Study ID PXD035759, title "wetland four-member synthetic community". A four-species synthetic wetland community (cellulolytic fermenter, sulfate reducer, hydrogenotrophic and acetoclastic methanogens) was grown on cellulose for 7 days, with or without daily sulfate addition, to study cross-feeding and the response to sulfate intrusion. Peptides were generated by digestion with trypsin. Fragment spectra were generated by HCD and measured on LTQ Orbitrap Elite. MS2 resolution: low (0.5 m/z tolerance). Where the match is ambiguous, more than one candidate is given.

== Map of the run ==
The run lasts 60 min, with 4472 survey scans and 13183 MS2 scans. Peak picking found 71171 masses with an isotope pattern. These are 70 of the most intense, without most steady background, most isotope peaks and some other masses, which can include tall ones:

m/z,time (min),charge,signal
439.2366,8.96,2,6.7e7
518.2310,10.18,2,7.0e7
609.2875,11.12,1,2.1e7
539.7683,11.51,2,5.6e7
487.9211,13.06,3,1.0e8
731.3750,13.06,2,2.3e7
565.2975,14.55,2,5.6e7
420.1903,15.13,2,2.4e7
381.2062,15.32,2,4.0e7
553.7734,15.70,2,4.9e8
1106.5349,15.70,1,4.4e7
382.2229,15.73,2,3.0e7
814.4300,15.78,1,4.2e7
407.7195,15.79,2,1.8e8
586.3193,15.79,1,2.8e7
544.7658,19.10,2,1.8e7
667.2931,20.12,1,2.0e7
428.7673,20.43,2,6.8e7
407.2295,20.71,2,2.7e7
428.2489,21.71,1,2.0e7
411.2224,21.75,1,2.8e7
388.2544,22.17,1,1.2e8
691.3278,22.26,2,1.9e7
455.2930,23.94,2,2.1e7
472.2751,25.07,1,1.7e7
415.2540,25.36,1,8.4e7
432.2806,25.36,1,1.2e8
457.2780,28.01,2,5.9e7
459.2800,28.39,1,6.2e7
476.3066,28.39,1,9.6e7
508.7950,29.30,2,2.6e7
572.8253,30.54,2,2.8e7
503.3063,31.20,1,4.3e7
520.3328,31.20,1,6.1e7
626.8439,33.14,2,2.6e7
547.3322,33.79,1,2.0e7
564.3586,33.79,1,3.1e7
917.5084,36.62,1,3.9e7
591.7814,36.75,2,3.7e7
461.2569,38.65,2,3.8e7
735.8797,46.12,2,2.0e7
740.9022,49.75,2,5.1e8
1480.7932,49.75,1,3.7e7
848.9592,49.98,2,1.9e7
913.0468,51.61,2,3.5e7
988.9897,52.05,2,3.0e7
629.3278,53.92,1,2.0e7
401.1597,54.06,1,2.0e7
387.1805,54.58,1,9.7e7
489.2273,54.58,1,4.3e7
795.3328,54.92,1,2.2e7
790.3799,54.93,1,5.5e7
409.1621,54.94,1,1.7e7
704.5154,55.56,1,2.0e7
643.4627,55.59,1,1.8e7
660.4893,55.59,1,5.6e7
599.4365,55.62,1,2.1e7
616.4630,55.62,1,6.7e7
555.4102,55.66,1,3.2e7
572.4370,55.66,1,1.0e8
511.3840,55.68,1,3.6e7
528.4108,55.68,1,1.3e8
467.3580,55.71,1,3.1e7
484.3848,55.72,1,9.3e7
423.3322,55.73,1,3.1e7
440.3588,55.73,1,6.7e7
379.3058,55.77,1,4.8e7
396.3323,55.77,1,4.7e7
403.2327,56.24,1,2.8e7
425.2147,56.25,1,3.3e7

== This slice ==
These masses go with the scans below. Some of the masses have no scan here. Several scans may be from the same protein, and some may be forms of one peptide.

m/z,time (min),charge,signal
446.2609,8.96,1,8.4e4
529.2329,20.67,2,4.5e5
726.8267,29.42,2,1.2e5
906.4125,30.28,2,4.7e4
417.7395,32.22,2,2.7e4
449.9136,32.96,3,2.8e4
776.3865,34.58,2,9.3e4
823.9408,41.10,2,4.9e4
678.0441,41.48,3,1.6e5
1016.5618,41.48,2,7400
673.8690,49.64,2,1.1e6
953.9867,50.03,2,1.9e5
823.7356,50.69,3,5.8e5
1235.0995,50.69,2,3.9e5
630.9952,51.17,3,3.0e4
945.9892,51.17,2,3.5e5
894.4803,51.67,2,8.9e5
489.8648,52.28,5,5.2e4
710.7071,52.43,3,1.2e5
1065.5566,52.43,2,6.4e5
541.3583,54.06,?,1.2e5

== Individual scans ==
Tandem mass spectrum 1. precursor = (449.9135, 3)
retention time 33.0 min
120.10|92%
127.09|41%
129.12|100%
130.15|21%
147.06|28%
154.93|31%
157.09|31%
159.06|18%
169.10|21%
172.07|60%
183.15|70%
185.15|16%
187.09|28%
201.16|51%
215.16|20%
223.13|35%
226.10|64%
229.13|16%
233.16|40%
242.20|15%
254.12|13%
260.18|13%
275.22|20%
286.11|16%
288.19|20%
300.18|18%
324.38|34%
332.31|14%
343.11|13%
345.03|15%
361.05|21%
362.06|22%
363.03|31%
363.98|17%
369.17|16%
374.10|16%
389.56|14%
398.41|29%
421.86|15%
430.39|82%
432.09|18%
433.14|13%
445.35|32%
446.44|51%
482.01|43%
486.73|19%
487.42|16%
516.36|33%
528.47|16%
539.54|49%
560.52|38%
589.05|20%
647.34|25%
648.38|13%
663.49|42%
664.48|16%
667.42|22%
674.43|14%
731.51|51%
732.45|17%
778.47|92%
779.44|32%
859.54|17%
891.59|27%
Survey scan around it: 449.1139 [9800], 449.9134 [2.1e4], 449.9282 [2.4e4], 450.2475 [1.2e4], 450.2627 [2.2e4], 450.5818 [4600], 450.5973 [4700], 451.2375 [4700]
Identified fragments: 147.06 -> y1 +K, 275.22 -> y2 +K, 445.35 -> y4 +GL, 516.36 -> y5 +A, 663.49 -> y6 +F, 332.31 -> y6(2+), 778.47 -> y7 +D, 891.59 -> y8 +L, 446.44 -> y8(2+), 482.01 -> y9(2+) +A, 539.54 -> y10(2+) +D, 589.05 -> y11(2+) +V, 172.07 -> b2 +GN, 343.11 -> b7(2+), 129.12 -> y1-H2O, 254.12 -> b3-NH3, 369.17 -> b4-NH3, 528.47 -> b11-H2O(2+), 120.10 -> immonium F, 664.48 -> y6+i, 779.44 -> y7+i
Shortlist: {"GNVDALDFAGLKK": "high, 99%"}

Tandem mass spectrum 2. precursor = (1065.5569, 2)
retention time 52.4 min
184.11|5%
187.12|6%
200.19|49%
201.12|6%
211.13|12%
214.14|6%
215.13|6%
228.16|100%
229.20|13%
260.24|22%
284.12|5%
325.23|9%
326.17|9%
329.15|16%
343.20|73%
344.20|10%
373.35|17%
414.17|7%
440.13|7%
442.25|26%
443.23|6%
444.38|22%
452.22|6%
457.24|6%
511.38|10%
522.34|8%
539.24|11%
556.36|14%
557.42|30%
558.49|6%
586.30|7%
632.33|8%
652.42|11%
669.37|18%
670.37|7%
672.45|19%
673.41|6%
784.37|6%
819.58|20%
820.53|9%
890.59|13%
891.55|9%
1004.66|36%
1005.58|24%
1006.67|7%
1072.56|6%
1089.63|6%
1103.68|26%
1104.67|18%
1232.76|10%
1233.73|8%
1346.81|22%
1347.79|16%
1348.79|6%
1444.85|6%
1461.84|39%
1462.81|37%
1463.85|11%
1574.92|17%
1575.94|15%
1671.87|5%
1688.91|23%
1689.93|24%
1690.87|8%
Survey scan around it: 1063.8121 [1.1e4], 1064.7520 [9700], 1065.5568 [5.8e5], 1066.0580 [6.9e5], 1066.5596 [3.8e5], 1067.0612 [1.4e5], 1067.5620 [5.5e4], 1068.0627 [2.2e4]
Identified fragments: 260.24 -> y2 +LK, 373.35 -> y3 +I, 444.38 -> y4 +A, 557.42 -> y5 +L, 672.45 -> y6 +D, 819.58 -> y7 +F, 890.59 -> y8 +A, 1004.66 -> y9 +N, 1103.68 -> y10 +V, 1232.76 -> y11 +E, 1346.81 -> y12 +N, 1461.84 -> y13 +D, 1574.92 -> y14 +L, 1688.91 -> y15 +N, 228.16 -> b2 +NL, 343.20 -> b3 +D, 442.25 -> b4 +V, 556.36 -> b5 +N, 669.37 -> b6 +L, 784.37 -> b7 +D, 1444.85 -> y13-NH3, 1671.87 -> y15-NH3, 211.13 -> b2-NH3, 325.23 -> b3-H2O, 326.17 -> b3-NH3, 539.24 -> b5-NH3, 652.42 -> b6-NH3, 200.19 -> a2, 414.17 -> a4, 443.23 -> b4+i, 558.49 -> y5+i, 670.37 -> b6+i, 673.41 -> y6+i, 820.53 -> y7+i, 891.55 -> y8+i, 1005.58 -> y9+i, 1104.67 -> y10+i, 1233.73 -> y11+i, 1347.79 -> y12+i, 1462.81 -> y13+i, 1575.94 -> y14+i, 1689.93 -> y15+i
Shortlist: {"NLDVNLDNEVNAFDLAILK": "high, 99%"}

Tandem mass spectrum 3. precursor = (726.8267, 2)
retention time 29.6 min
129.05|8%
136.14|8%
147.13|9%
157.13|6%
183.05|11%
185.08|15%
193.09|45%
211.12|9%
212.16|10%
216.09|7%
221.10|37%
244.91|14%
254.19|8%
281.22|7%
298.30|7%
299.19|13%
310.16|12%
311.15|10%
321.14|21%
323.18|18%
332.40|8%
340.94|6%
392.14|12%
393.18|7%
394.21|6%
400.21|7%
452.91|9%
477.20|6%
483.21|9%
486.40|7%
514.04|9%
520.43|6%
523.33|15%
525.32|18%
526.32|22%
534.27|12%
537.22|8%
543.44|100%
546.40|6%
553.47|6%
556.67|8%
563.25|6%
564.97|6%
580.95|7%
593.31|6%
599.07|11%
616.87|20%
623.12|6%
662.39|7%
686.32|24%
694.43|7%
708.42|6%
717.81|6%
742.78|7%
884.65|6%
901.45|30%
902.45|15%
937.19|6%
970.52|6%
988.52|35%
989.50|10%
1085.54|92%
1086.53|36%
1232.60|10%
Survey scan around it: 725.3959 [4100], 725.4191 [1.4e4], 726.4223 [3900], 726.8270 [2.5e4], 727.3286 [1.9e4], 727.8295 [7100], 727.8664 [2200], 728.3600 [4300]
Identified fragments: 147.13 -> y1 +K, 321.14 -> y3 +SS, 392.14 -> y4 +A, 523.33 -> y5 +M, 686.32 -> y6 +Y, 901.45 -> y8 +SQ, 988.52 -> y9 +S, 1085.54 -> y10 +P, 543.44 -> y10(2+), 1232.60 -> y11 +F, 616.87 -> y11(2+), 221.10 -> b2 +GY, 129.05 -> y1-H2O, 216.09 -> y2-H2O, 970.52 -> y9-H2O, 534.27 -> b5-H2O, 193.09 -> a2, 717.81 -> p-H2O(2+), 136.14 -> immonium Y, 902.45 -> y8+i, 989.50 -> y9+i, 1086.53 -> y10+i
Shortlist: {"GYFPSSQYMASSK": "high, 99%"}

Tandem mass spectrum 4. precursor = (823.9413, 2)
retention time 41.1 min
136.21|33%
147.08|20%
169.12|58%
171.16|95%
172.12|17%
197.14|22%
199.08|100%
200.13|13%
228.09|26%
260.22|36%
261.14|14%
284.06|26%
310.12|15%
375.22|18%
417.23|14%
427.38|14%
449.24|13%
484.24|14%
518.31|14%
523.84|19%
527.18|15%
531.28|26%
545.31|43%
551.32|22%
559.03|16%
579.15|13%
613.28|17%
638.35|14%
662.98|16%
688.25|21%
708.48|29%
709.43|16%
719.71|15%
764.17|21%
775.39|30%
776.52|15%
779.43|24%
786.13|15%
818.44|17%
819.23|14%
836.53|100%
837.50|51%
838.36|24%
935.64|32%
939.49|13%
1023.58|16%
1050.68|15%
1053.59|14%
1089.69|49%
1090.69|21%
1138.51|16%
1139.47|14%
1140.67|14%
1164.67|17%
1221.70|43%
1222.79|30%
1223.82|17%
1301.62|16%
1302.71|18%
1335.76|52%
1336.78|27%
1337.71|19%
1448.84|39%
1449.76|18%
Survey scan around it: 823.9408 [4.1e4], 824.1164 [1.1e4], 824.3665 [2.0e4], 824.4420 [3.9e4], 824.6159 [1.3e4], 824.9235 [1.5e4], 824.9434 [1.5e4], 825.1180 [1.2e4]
Identified fragments: 147.08 -> y1 +K, 260.22 -> y2 +I, 375.22 -> y3 +D, 545.31 -> y5 +GL, 708.48 -> y6 +Y, 779.43 -> y7 +A, 836.53 -> y8 +G, 935.64 -> y9 +V, 1164.67 -> y11 +DN, 1221.70 -> y12 +G, 1335.76 -> y13 +N, 1448.84 -> y14 +I, 199.08 -> b2 +VV, 939.49 -> b10, 171.16 -> a2, 136.21 -> immonium Y, 709.43 -> y6+i, 837.50 -> y8+i, 1222.79 -> y12+i, 1336.78 -> y13+i, 1449.76 -> y14+i
Shortlist: {"VVINGDNVGAYGLDIK": "high, 99%"}

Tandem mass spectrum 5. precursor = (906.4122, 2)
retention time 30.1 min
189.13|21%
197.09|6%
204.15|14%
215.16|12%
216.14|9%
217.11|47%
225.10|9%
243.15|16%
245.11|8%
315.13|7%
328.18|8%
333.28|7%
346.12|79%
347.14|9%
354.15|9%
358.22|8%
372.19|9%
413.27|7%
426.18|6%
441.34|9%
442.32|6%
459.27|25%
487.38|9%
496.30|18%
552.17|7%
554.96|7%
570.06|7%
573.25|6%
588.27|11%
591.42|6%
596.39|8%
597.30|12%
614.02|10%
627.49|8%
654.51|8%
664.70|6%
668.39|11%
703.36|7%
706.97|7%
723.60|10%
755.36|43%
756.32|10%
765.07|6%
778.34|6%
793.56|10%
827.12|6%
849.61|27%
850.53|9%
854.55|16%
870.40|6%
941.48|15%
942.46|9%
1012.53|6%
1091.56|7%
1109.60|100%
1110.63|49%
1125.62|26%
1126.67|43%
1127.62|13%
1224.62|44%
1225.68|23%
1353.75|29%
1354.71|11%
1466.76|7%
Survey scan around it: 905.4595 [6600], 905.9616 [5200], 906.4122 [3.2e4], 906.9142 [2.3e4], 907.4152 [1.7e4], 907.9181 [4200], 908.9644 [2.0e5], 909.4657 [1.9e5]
Identified fragments: 204.15 -> y2 +GK, 333.28 -> y3 +E, 496.30 -> y4 +Y, 597.30 -> y5 +T, 668.39 -> y6 +A, 755.36 -> y7 +S, 854.55 -> y8 +V, 941.48 -> y9 +S, 1012.53 -> y10 +A, 1109.60 -> y11 +P, 1224.62 -> y12 +D, 1353.75 -> y13 +E, 1466.76 -> y14 +L, 217.11 -> b2 +SE, 346.12 -> b3 +E, 459.27 -> b4 +L, 588.27 -> b5 +E, 703.36 -> b6 +D, 315.13 -> y3-H2O, 1091.56 -> y11-H2O, 328.18 -> b3-H2O, 441.34 -> b4-H2O, 189.13 -> a2, 756.32 -> y7+i, 942.46 -> y9+i, 1110.63 -> y11+i, 1225.68 -> y12+i, 1354.71 -> y13+i
Shortlist: {"SEELEDPASVSATYEGK": "high, 99%"}

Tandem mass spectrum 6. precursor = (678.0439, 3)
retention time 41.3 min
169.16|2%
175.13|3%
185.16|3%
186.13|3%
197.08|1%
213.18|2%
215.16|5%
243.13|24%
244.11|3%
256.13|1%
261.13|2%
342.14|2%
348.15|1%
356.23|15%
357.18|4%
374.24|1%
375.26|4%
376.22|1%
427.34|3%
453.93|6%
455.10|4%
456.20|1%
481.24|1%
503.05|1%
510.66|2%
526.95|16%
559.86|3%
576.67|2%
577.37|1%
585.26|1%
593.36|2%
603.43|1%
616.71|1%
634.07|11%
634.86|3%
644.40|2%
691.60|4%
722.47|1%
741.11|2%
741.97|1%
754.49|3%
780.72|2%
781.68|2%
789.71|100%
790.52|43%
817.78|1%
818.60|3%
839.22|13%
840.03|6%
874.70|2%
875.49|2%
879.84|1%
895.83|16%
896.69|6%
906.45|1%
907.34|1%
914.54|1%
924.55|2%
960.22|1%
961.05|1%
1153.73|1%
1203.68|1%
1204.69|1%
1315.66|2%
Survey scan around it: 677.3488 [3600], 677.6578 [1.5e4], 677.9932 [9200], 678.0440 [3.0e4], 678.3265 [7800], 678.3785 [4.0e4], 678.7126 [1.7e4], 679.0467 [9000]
Identified fragments: 175.13 -> y1 +R, 375.26 -> y3 +TV, 644.40 -> y6 +PGD, 634.07 -> y12(2+), 691.60 -> y13(2+) +D, 789.71 -> y15(2+) +PV, 526.95 -> y15(3+), 839.22 -> y16(2+) +V, 559.86 -> y16(3+), 895.83 -> y17(2+) +I, 243.13 -> b2 +LE, 356.23 -> b3 +I, 215.16 -> a2, 376.22 -> y3+i
Shortlist: {"LEIVPVDNPLAARPGDTVR": "high, 99%"}

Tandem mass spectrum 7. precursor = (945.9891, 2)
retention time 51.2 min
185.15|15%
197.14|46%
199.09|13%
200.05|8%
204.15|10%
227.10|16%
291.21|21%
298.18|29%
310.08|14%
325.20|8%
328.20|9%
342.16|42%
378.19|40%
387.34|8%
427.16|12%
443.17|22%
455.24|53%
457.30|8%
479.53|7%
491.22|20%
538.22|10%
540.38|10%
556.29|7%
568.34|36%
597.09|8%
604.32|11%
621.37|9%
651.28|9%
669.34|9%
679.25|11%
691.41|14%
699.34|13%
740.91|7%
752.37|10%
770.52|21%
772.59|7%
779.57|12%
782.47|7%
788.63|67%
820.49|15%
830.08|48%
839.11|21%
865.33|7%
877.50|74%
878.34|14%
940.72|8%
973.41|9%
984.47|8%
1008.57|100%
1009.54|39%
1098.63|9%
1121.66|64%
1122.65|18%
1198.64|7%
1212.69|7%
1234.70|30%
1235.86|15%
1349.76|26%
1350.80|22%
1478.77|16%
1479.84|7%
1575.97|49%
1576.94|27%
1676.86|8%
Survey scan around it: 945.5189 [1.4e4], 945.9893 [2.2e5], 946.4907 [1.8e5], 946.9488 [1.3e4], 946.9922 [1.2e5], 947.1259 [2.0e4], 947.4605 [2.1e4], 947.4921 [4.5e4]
Identified fragments: 204.15 -> y2 +GK, 291.21 -> y3 +S, 378.19 -> y4 +S, 491.22 -> y5 +L, 604.32 -> y6 +L, 691.41 -> y7 +S, 820.49 -> y8 +E, 877.50 -> y9 +G, 1008.57 -> y10 +M, 1121.66 -> y11 +I, 1234.70 -> y12 +L, 1349.76 -> y13 +D, 1478.77 -> y14 +E, 1575.97 -> y15 +P, 788.63 -> y15(2+), 1676.86 -> y16 +T, 839.11 -> y16(2+), 770.52 -> b7, 779.57 -> y15-H2O(2+), 830.08 -> y16-H2O(2+), 197.14 -> b2-H2O, 298.18 -> b3-H2O, 752.37 -> b7-H2O, 878.34 -> y9+i, 1009.54 -> y10+i, 1122.65 -> y11+i, 1235.86 -> y12+i, 1350.80 -> y13+i, 1479.84 -> y14+i, 1576.94 -> y15+i
Shortlist: {"ITTPEDLIMGESLLSSGK": "high, 99%"}

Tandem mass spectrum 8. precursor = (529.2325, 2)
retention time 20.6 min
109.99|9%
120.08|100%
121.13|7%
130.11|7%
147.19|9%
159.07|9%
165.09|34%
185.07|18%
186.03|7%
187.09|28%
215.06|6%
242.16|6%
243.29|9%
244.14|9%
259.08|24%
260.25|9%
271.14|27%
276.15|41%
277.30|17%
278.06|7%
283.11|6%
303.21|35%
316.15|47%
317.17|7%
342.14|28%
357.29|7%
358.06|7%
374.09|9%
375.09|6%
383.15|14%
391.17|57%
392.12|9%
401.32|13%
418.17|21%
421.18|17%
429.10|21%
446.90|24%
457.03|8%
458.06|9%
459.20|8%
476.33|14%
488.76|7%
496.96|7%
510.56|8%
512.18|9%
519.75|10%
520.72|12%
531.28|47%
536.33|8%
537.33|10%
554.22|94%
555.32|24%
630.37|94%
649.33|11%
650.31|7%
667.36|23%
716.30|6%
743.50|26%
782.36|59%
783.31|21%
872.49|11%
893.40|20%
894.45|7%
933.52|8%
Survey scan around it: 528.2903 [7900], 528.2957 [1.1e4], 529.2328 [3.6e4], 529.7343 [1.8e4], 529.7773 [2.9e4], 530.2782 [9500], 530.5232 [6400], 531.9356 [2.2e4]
Identified fragments: 271.14 -> y2 +HD, 342.14 -> y3 +A, 457.03 -> y4 +D, 554.22 -> y5 +P, 667.36 -> y6 +I, 782.36 -> y7 +D, 276.15 -> b2 +FQ, 391.17 -> b3 +D, 716.30 -> b6 +IPD, 649.33 -> y6-H2O, 893.40 -> y8-NH3, 259.08 -> b2-NH3, 374.09 -> b3-NH3, 109.99 -> immonium H, 392.12 -> b3+i, 555.32 -> y5+i, 783.31 -> y7+i, 894.45 -> y8-NH3+i
Shortlist: {"FQDIPDAHD": "high, 99%"}

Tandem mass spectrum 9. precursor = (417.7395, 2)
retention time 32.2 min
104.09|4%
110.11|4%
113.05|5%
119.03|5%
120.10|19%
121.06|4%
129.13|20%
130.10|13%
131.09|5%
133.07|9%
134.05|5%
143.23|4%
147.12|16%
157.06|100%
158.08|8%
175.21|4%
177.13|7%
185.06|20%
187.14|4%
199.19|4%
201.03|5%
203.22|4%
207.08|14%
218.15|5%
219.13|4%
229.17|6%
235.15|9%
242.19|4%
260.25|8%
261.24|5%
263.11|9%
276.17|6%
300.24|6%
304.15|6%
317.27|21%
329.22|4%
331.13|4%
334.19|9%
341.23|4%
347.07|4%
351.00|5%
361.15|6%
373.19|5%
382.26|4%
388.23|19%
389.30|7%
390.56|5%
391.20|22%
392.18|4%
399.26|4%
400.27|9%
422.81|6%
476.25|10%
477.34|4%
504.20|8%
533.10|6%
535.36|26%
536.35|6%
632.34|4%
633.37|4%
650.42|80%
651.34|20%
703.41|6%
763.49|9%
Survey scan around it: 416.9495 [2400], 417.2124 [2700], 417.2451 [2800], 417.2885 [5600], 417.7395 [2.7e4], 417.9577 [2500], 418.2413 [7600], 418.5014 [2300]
Identified fragments: 147.12 -> y1 +K, 260.25 -> y2 +L, 317.27 -> y3 +G, 388.23 -> y4 +A, 535.36 -> y5 +F, 650.42 -> y6 +D, 763.49 -> y7 +L, 185.06 -> b2 +AL, 129.13 -> y1-H2O, 242.19 -> y2-H2O, 632.34 -> y6-H2O, 157.06 -> a2, 120.10 -> immonium F, 389.30 -> y4+i, 536.35 -> y5+i, 651.34 -> y6+i
Shortlist: {"ALDFAGLK": "high, 99%"}

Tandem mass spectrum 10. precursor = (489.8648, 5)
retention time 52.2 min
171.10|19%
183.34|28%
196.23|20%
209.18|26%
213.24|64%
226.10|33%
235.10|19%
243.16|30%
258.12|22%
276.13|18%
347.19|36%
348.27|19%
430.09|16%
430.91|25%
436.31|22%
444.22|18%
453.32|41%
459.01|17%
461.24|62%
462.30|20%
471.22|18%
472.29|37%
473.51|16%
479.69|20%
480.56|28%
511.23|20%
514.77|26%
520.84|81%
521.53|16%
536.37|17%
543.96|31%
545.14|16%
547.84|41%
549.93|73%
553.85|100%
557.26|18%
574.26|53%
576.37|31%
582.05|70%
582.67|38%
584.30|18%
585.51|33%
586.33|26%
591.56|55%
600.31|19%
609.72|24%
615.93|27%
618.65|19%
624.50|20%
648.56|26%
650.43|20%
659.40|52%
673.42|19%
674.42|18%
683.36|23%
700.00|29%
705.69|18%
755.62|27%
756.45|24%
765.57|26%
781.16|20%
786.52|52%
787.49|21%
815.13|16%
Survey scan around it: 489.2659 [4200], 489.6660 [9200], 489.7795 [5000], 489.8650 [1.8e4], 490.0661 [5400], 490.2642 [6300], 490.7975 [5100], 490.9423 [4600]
Identified fragments: -
Shortlist: unassigned

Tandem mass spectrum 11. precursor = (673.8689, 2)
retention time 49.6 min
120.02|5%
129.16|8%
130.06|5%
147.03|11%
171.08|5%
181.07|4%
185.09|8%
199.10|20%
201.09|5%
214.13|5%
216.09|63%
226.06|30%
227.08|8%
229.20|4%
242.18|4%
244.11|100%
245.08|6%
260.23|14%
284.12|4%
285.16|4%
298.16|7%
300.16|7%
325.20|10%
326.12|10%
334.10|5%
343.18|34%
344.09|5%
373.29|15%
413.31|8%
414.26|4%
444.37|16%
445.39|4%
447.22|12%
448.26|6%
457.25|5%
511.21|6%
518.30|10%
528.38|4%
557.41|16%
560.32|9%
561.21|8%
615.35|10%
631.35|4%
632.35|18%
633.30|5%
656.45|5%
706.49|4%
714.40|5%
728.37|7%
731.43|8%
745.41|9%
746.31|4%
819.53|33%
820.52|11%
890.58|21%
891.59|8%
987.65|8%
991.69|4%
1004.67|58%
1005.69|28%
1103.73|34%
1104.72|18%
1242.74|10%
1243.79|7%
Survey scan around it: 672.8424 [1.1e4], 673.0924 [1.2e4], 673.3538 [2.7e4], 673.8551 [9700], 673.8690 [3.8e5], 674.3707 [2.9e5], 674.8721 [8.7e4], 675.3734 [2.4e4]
Relative to scan 2, this peptide measures about 783.38 Da lighter. The peaks in common include scan 2's y2, y3, y4, y5, y7, y8, y9 and y10.
Identified fragments: 147.03 -> y1 +K, 260.23 -> y2 +L, 373.29 -> y3 +I, 444.37 -> y4 +A, 557.41 -> y5 +L, 819.53 -> y7 +FD, 890.58 -> y8 +A, 1004.67 -> y9 +N, 1103.73 -> y10 +V, 244.11 -> b2 +NE, 343.18 -> b3 +V, 457.25 -> b4 +N, 528.38 -> b5 +A, 129.16 -> y1-H2O, 242.18 -> y2-H2O, 987.65 -> y9-NH3, 226.06 -> b2-H2O, 325.20 -> b3-H2O, 326.12 -> b3-NH3, 511.21 -> b5-NH3, 216.09 -> a2, 120.02 -> immonium F, 445.39 -> y4+i, 820.52 -> y7+i, 891.59 -> y8+i, 1005.69 -> y9+i, 1104.72 -> y10+i
Shortlist: {"NEVNAFDLAILK": "high, 99%"}

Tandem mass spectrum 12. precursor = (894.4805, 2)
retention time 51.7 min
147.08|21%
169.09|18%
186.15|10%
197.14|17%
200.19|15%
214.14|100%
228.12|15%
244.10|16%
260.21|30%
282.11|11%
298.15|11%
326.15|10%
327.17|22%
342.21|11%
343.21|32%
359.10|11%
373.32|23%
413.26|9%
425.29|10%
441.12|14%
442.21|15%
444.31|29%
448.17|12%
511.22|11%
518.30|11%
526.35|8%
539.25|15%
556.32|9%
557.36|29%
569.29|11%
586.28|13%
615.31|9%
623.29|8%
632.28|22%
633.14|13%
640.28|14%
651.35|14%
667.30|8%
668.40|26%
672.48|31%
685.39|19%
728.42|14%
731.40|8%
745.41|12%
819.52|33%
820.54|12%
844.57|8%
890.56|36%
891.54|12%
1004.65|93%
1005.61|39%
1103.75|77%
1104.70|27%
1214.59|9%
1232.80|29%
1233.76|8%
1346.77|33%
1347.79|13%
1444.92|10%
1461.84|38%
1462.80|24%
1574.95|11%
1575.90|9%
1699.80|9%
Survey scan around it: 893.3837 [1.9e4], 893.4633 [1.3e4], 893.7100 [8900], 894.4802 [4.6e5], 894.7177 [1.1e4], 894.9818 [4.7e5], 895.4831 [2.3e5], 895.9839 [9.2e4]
Compared with scan 2, this peptide measures about 342.15 Da lighter. The peaks in common include scan 2's y7, y8, y9, y10, y11, y12, y13 and y14. Shifted by that mass: scan 2's b5 to 214.14 (b2 here), b6 to 327.17 (b3 here), b7 to 442.21 (b4 here).
Identified fragments: 147.08 -> y1 +K, 260.21 -> y2 +L, 373.32 -> y3 +I, 444.31 -> y4 +A, 557.36 -> y5 +L, 672.48 -> y6 +D, 819.52 -> y7 +F, 890.56 -> y8 +A, 1004.65 -> y9 +N, 1103.75 -> y10 +V, 1232.80 -> y11 +E, 1346.77 -> y12 +N, 1461.84 -> y13 +D, 731.40 -> y13(2+), 1574.95 -> y14 +L, 214.14 -> b2 +VN, 327.17 -> b3 +L, 442.21 -> b4 +D, 556.32 -> b5 +N, 685.39 -> b6 +E, 197.14 -> b2-NH3, 425.29 -> b4-NH3, 539.25 -> b5-NH3, 667.30 -> b6-H2O, 668.40 -> b6-NH3, 1214.59 -> b11-NH3, 186.15 -> a2, 820.54 -> y7+i, 891.54 -> y8+i, 1005.61 -> y9+i, 1104.70 -> y10+i, 1233.76 -> y11+i, 1347.79 -> y12+i, 1462.80 -> y13+i, 1575.90 -> y14+i
Shortlist: {"VNLDNEVNAFDLAILK": "high, 99%"}

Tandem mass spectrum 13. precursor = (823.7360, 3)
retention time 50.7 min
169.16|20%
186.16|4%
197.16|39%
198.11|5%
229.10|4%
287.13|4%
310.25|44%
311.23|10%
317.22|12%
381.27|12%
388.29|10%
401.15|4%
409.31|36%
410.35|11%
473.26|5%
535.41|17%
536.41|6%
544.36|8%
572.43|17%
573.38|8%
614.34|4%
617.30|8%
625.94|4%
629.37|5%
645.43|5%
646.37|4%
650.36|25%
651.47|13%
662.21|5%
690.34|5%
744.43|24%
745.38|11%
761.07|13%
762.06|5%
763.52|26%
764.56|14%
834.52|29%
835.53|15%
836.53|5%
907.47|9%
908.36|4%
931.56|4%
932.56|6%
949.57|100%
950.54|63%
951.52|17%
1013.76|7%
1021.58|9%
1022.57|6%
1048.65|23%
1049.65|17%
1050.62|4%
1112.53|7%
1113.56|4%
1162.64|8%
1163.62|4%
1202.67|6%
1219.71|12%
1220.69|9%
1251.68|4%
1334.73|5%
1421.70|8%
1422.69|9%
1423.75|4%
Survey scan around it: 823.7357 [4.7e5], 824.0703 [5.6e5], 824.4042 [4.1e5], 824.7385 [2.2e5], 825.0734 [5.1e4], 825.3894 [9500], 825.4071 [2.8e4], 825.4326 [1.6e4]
Relative to scan 9, the neutral mass is about 1634.72 Da heavier. Recurring here: scan 9's y3, y4, y5, y6 and y7.
Identified fragments: 317.22 -> y3 +GLK, 388.29 -> y4 +A, 535.41 -> y5 +F, 650.36 -> y6 +D, 763.52 -> y7 +L, 834.52 -> y8 +A, 949.57 -> y9 +D, 1048.65 -> y10 +V, 1162.64 -> y11 +N, 1219.71 -> y12 +G, 1334.73 -> y13 +D, 197.16 -> b2 +PV, 310.25 -> b3 +I, 409.31 -> b4 +V, 572.43 -> b5 +Y, 629.37 -> b6 +G, 744.43 -> b7 +D, 907.47 -> b8 +Y, 1021.58 -> b9 +N, 625.94 -> b11(2+) +ND, 1421.70 -> b13 +GN, 761.07 -> b14(2+) +V, 931.56 -> y9-H2O, 932.56 -> y9-NH3, 1202.67 -> y12-NH3, 645.43 -> b12-H2O(2+), 169.16 -> a2, 381.27 -> a4, 544.36 -> a5, 410.35 -> b4+i, 536.41 -> y5+i, 573.38 -> b5+i, 651.47 -> y6+i, 745.38 -> b7+i, 764.56 -> y7+i, 835.53 -> y8+i, 908.36 -> b8+i, 950.54 -> y9+i, 1022.57 -> b9+i, 1049.65 -> y10+i, 1163.62 -> y11+i, 1220.69 -> y12+i, 1422.69 -> b13+i
Shortlist: {"PVIVYGDYNNDGNVDALDFAGLK": "high, 99%"}

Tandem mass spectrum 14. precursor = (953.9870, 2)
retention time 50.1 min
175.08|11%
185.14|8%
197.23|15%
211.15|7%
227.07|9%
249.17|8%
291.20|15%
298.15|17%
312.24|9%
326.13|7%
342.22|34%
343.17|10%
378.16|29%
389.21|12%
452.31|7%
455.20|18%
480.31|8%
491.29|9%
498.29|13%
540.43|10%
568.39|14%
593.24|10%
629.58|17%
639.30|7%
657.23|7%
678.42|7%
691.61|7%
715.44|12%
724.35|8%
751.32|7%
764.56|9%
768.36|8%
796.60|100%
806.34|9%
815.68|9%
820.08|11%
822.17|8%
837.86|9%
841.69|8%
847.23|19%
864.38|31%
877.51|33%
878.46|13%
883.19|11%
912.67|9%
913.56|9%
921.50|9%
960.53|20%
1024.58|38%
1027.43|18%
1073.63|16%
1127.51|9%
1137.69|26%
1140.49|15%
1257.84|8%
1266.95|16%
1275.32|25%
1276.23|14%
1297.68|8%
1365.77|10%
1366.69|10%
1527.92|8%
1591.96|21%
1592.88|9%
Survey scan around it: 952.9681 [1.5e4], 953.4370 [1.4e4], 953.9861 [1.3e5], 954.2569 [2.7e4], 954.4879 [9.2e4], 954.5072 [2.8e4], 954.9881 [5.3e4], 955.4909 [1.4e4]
Against scan 7, the neutral mass is about 16.00 Da heavier. The peaks in common include scan 7's y3, y4, y5, y7 and y9. Shifted by that mass, divided by the ion's charge: scan 7's y10 to 1024.58, y11 to 1137.69, y13 to 1365.77, y15 to 1591.96, y15(2+) to 796.60.
Identified fragments: 291.20 -> y3 +SGK, 378.16 -> y4 +S, 491.29 -> y5 +L, 691.61 -> y7 +SL, 877.51 -> y9 +GE, 1024.58 -> y10 +M(+15.99), 1137.69 -> y11 +I, 1365.77 -> y13 +DL, 1591.96 -> y15 +PE, 796.60 -> y15(2+), 847.23 -> y16(2+) +T, 657.23 -> b6, 197.23 -> b2-H2O, 298.15 -> b3-H2O, 639.30 -> b6-H2O, 878.46 -> y9+i, 1366.69 -> y13+i, 1592.88 -> y15+i
Shortlist: {"ITTPEDLIM(+15.99)GESLLSSGK": "high, 99%"}

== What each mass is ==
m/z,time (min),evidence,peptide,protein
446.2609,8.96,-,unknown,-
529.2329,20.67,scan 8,FQDIPDAHD,Radical SAM domain protein (B8I9E7)
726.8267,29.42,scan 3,GYFPSSQYMASSK,celCCA
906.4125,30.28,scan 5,SEELEDPASVSATYEGK,Conserved domain protein (Q72DI0)
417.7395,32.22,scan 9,ALDFAGLK,celCCA
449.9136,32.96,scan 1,GNVDALDFAGLKK,celCCA
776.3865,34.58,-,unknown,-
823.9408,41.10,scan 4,VVINGDNVGAYGLDIK,Radical SAM domain protein (B8I9E7)
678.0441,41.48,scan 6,LEIVPVDNPLAARPGDTVR,Conserved domain protein (Q72DI0)
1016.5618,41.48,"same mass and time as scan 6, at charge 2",LEIVPVDNPLAARPGDTVR,Conserved domain protein (Q72DI0)
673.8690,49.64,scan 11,NEVNAFDLAILK,celCCA
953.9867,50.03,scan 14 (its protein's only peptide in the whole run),ITTPEDLIM(+15.99)GESLLSSGK,ispD (rests on one peptide)
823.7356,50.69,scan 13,PVIVYGDYNNDGNVDALDFAGLK,celCCA
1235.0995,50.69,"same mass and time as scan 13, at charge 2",PVIVYGDYNNDGNVDALDFAGLK,celCCA
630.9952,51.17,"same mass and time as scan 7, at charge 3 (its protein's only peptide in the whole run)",ITTPEDLIMGESLLSSGK,ispD (rests on one peptide)
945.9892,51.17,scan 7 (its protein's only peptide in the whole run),ITTPEDLIMGESLLSSGK,ispD (rests on one peptide)
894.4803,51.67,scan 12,VNLDNEVNAFDLAILK,celCCA
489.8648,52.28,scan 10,unknown,-
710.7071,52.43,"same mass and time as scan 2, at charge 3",NLDVNLDNEVNAFDLAILK,celCCA
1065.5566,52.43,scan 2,NLDVNLDNEVNAFDLAILK,celCCA
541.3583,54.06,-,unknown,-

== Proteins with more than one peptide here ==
- Scans 1, 2, 3, 9, 11, 12 and 13: 7 peptides of Endoglucanase A (celCCA, P17901). These scans cover residues 155-167, 409-432 and 444-462 of its 475 residues.
- Scans 4 and 8: 2 peptides of Radical SAM domain protein (Ccel_1045, B8I9E7). These scans cover residues 114-122 and 178-193 of its 416 residues.
- Scans 5 and 6: 2 peptides of Conserved domain protein (DVU_0949, Q72DI0, Nitratidesulfovibrio vulgaris). These scans cover residues 54-70 and 155-173 of its 253 residues.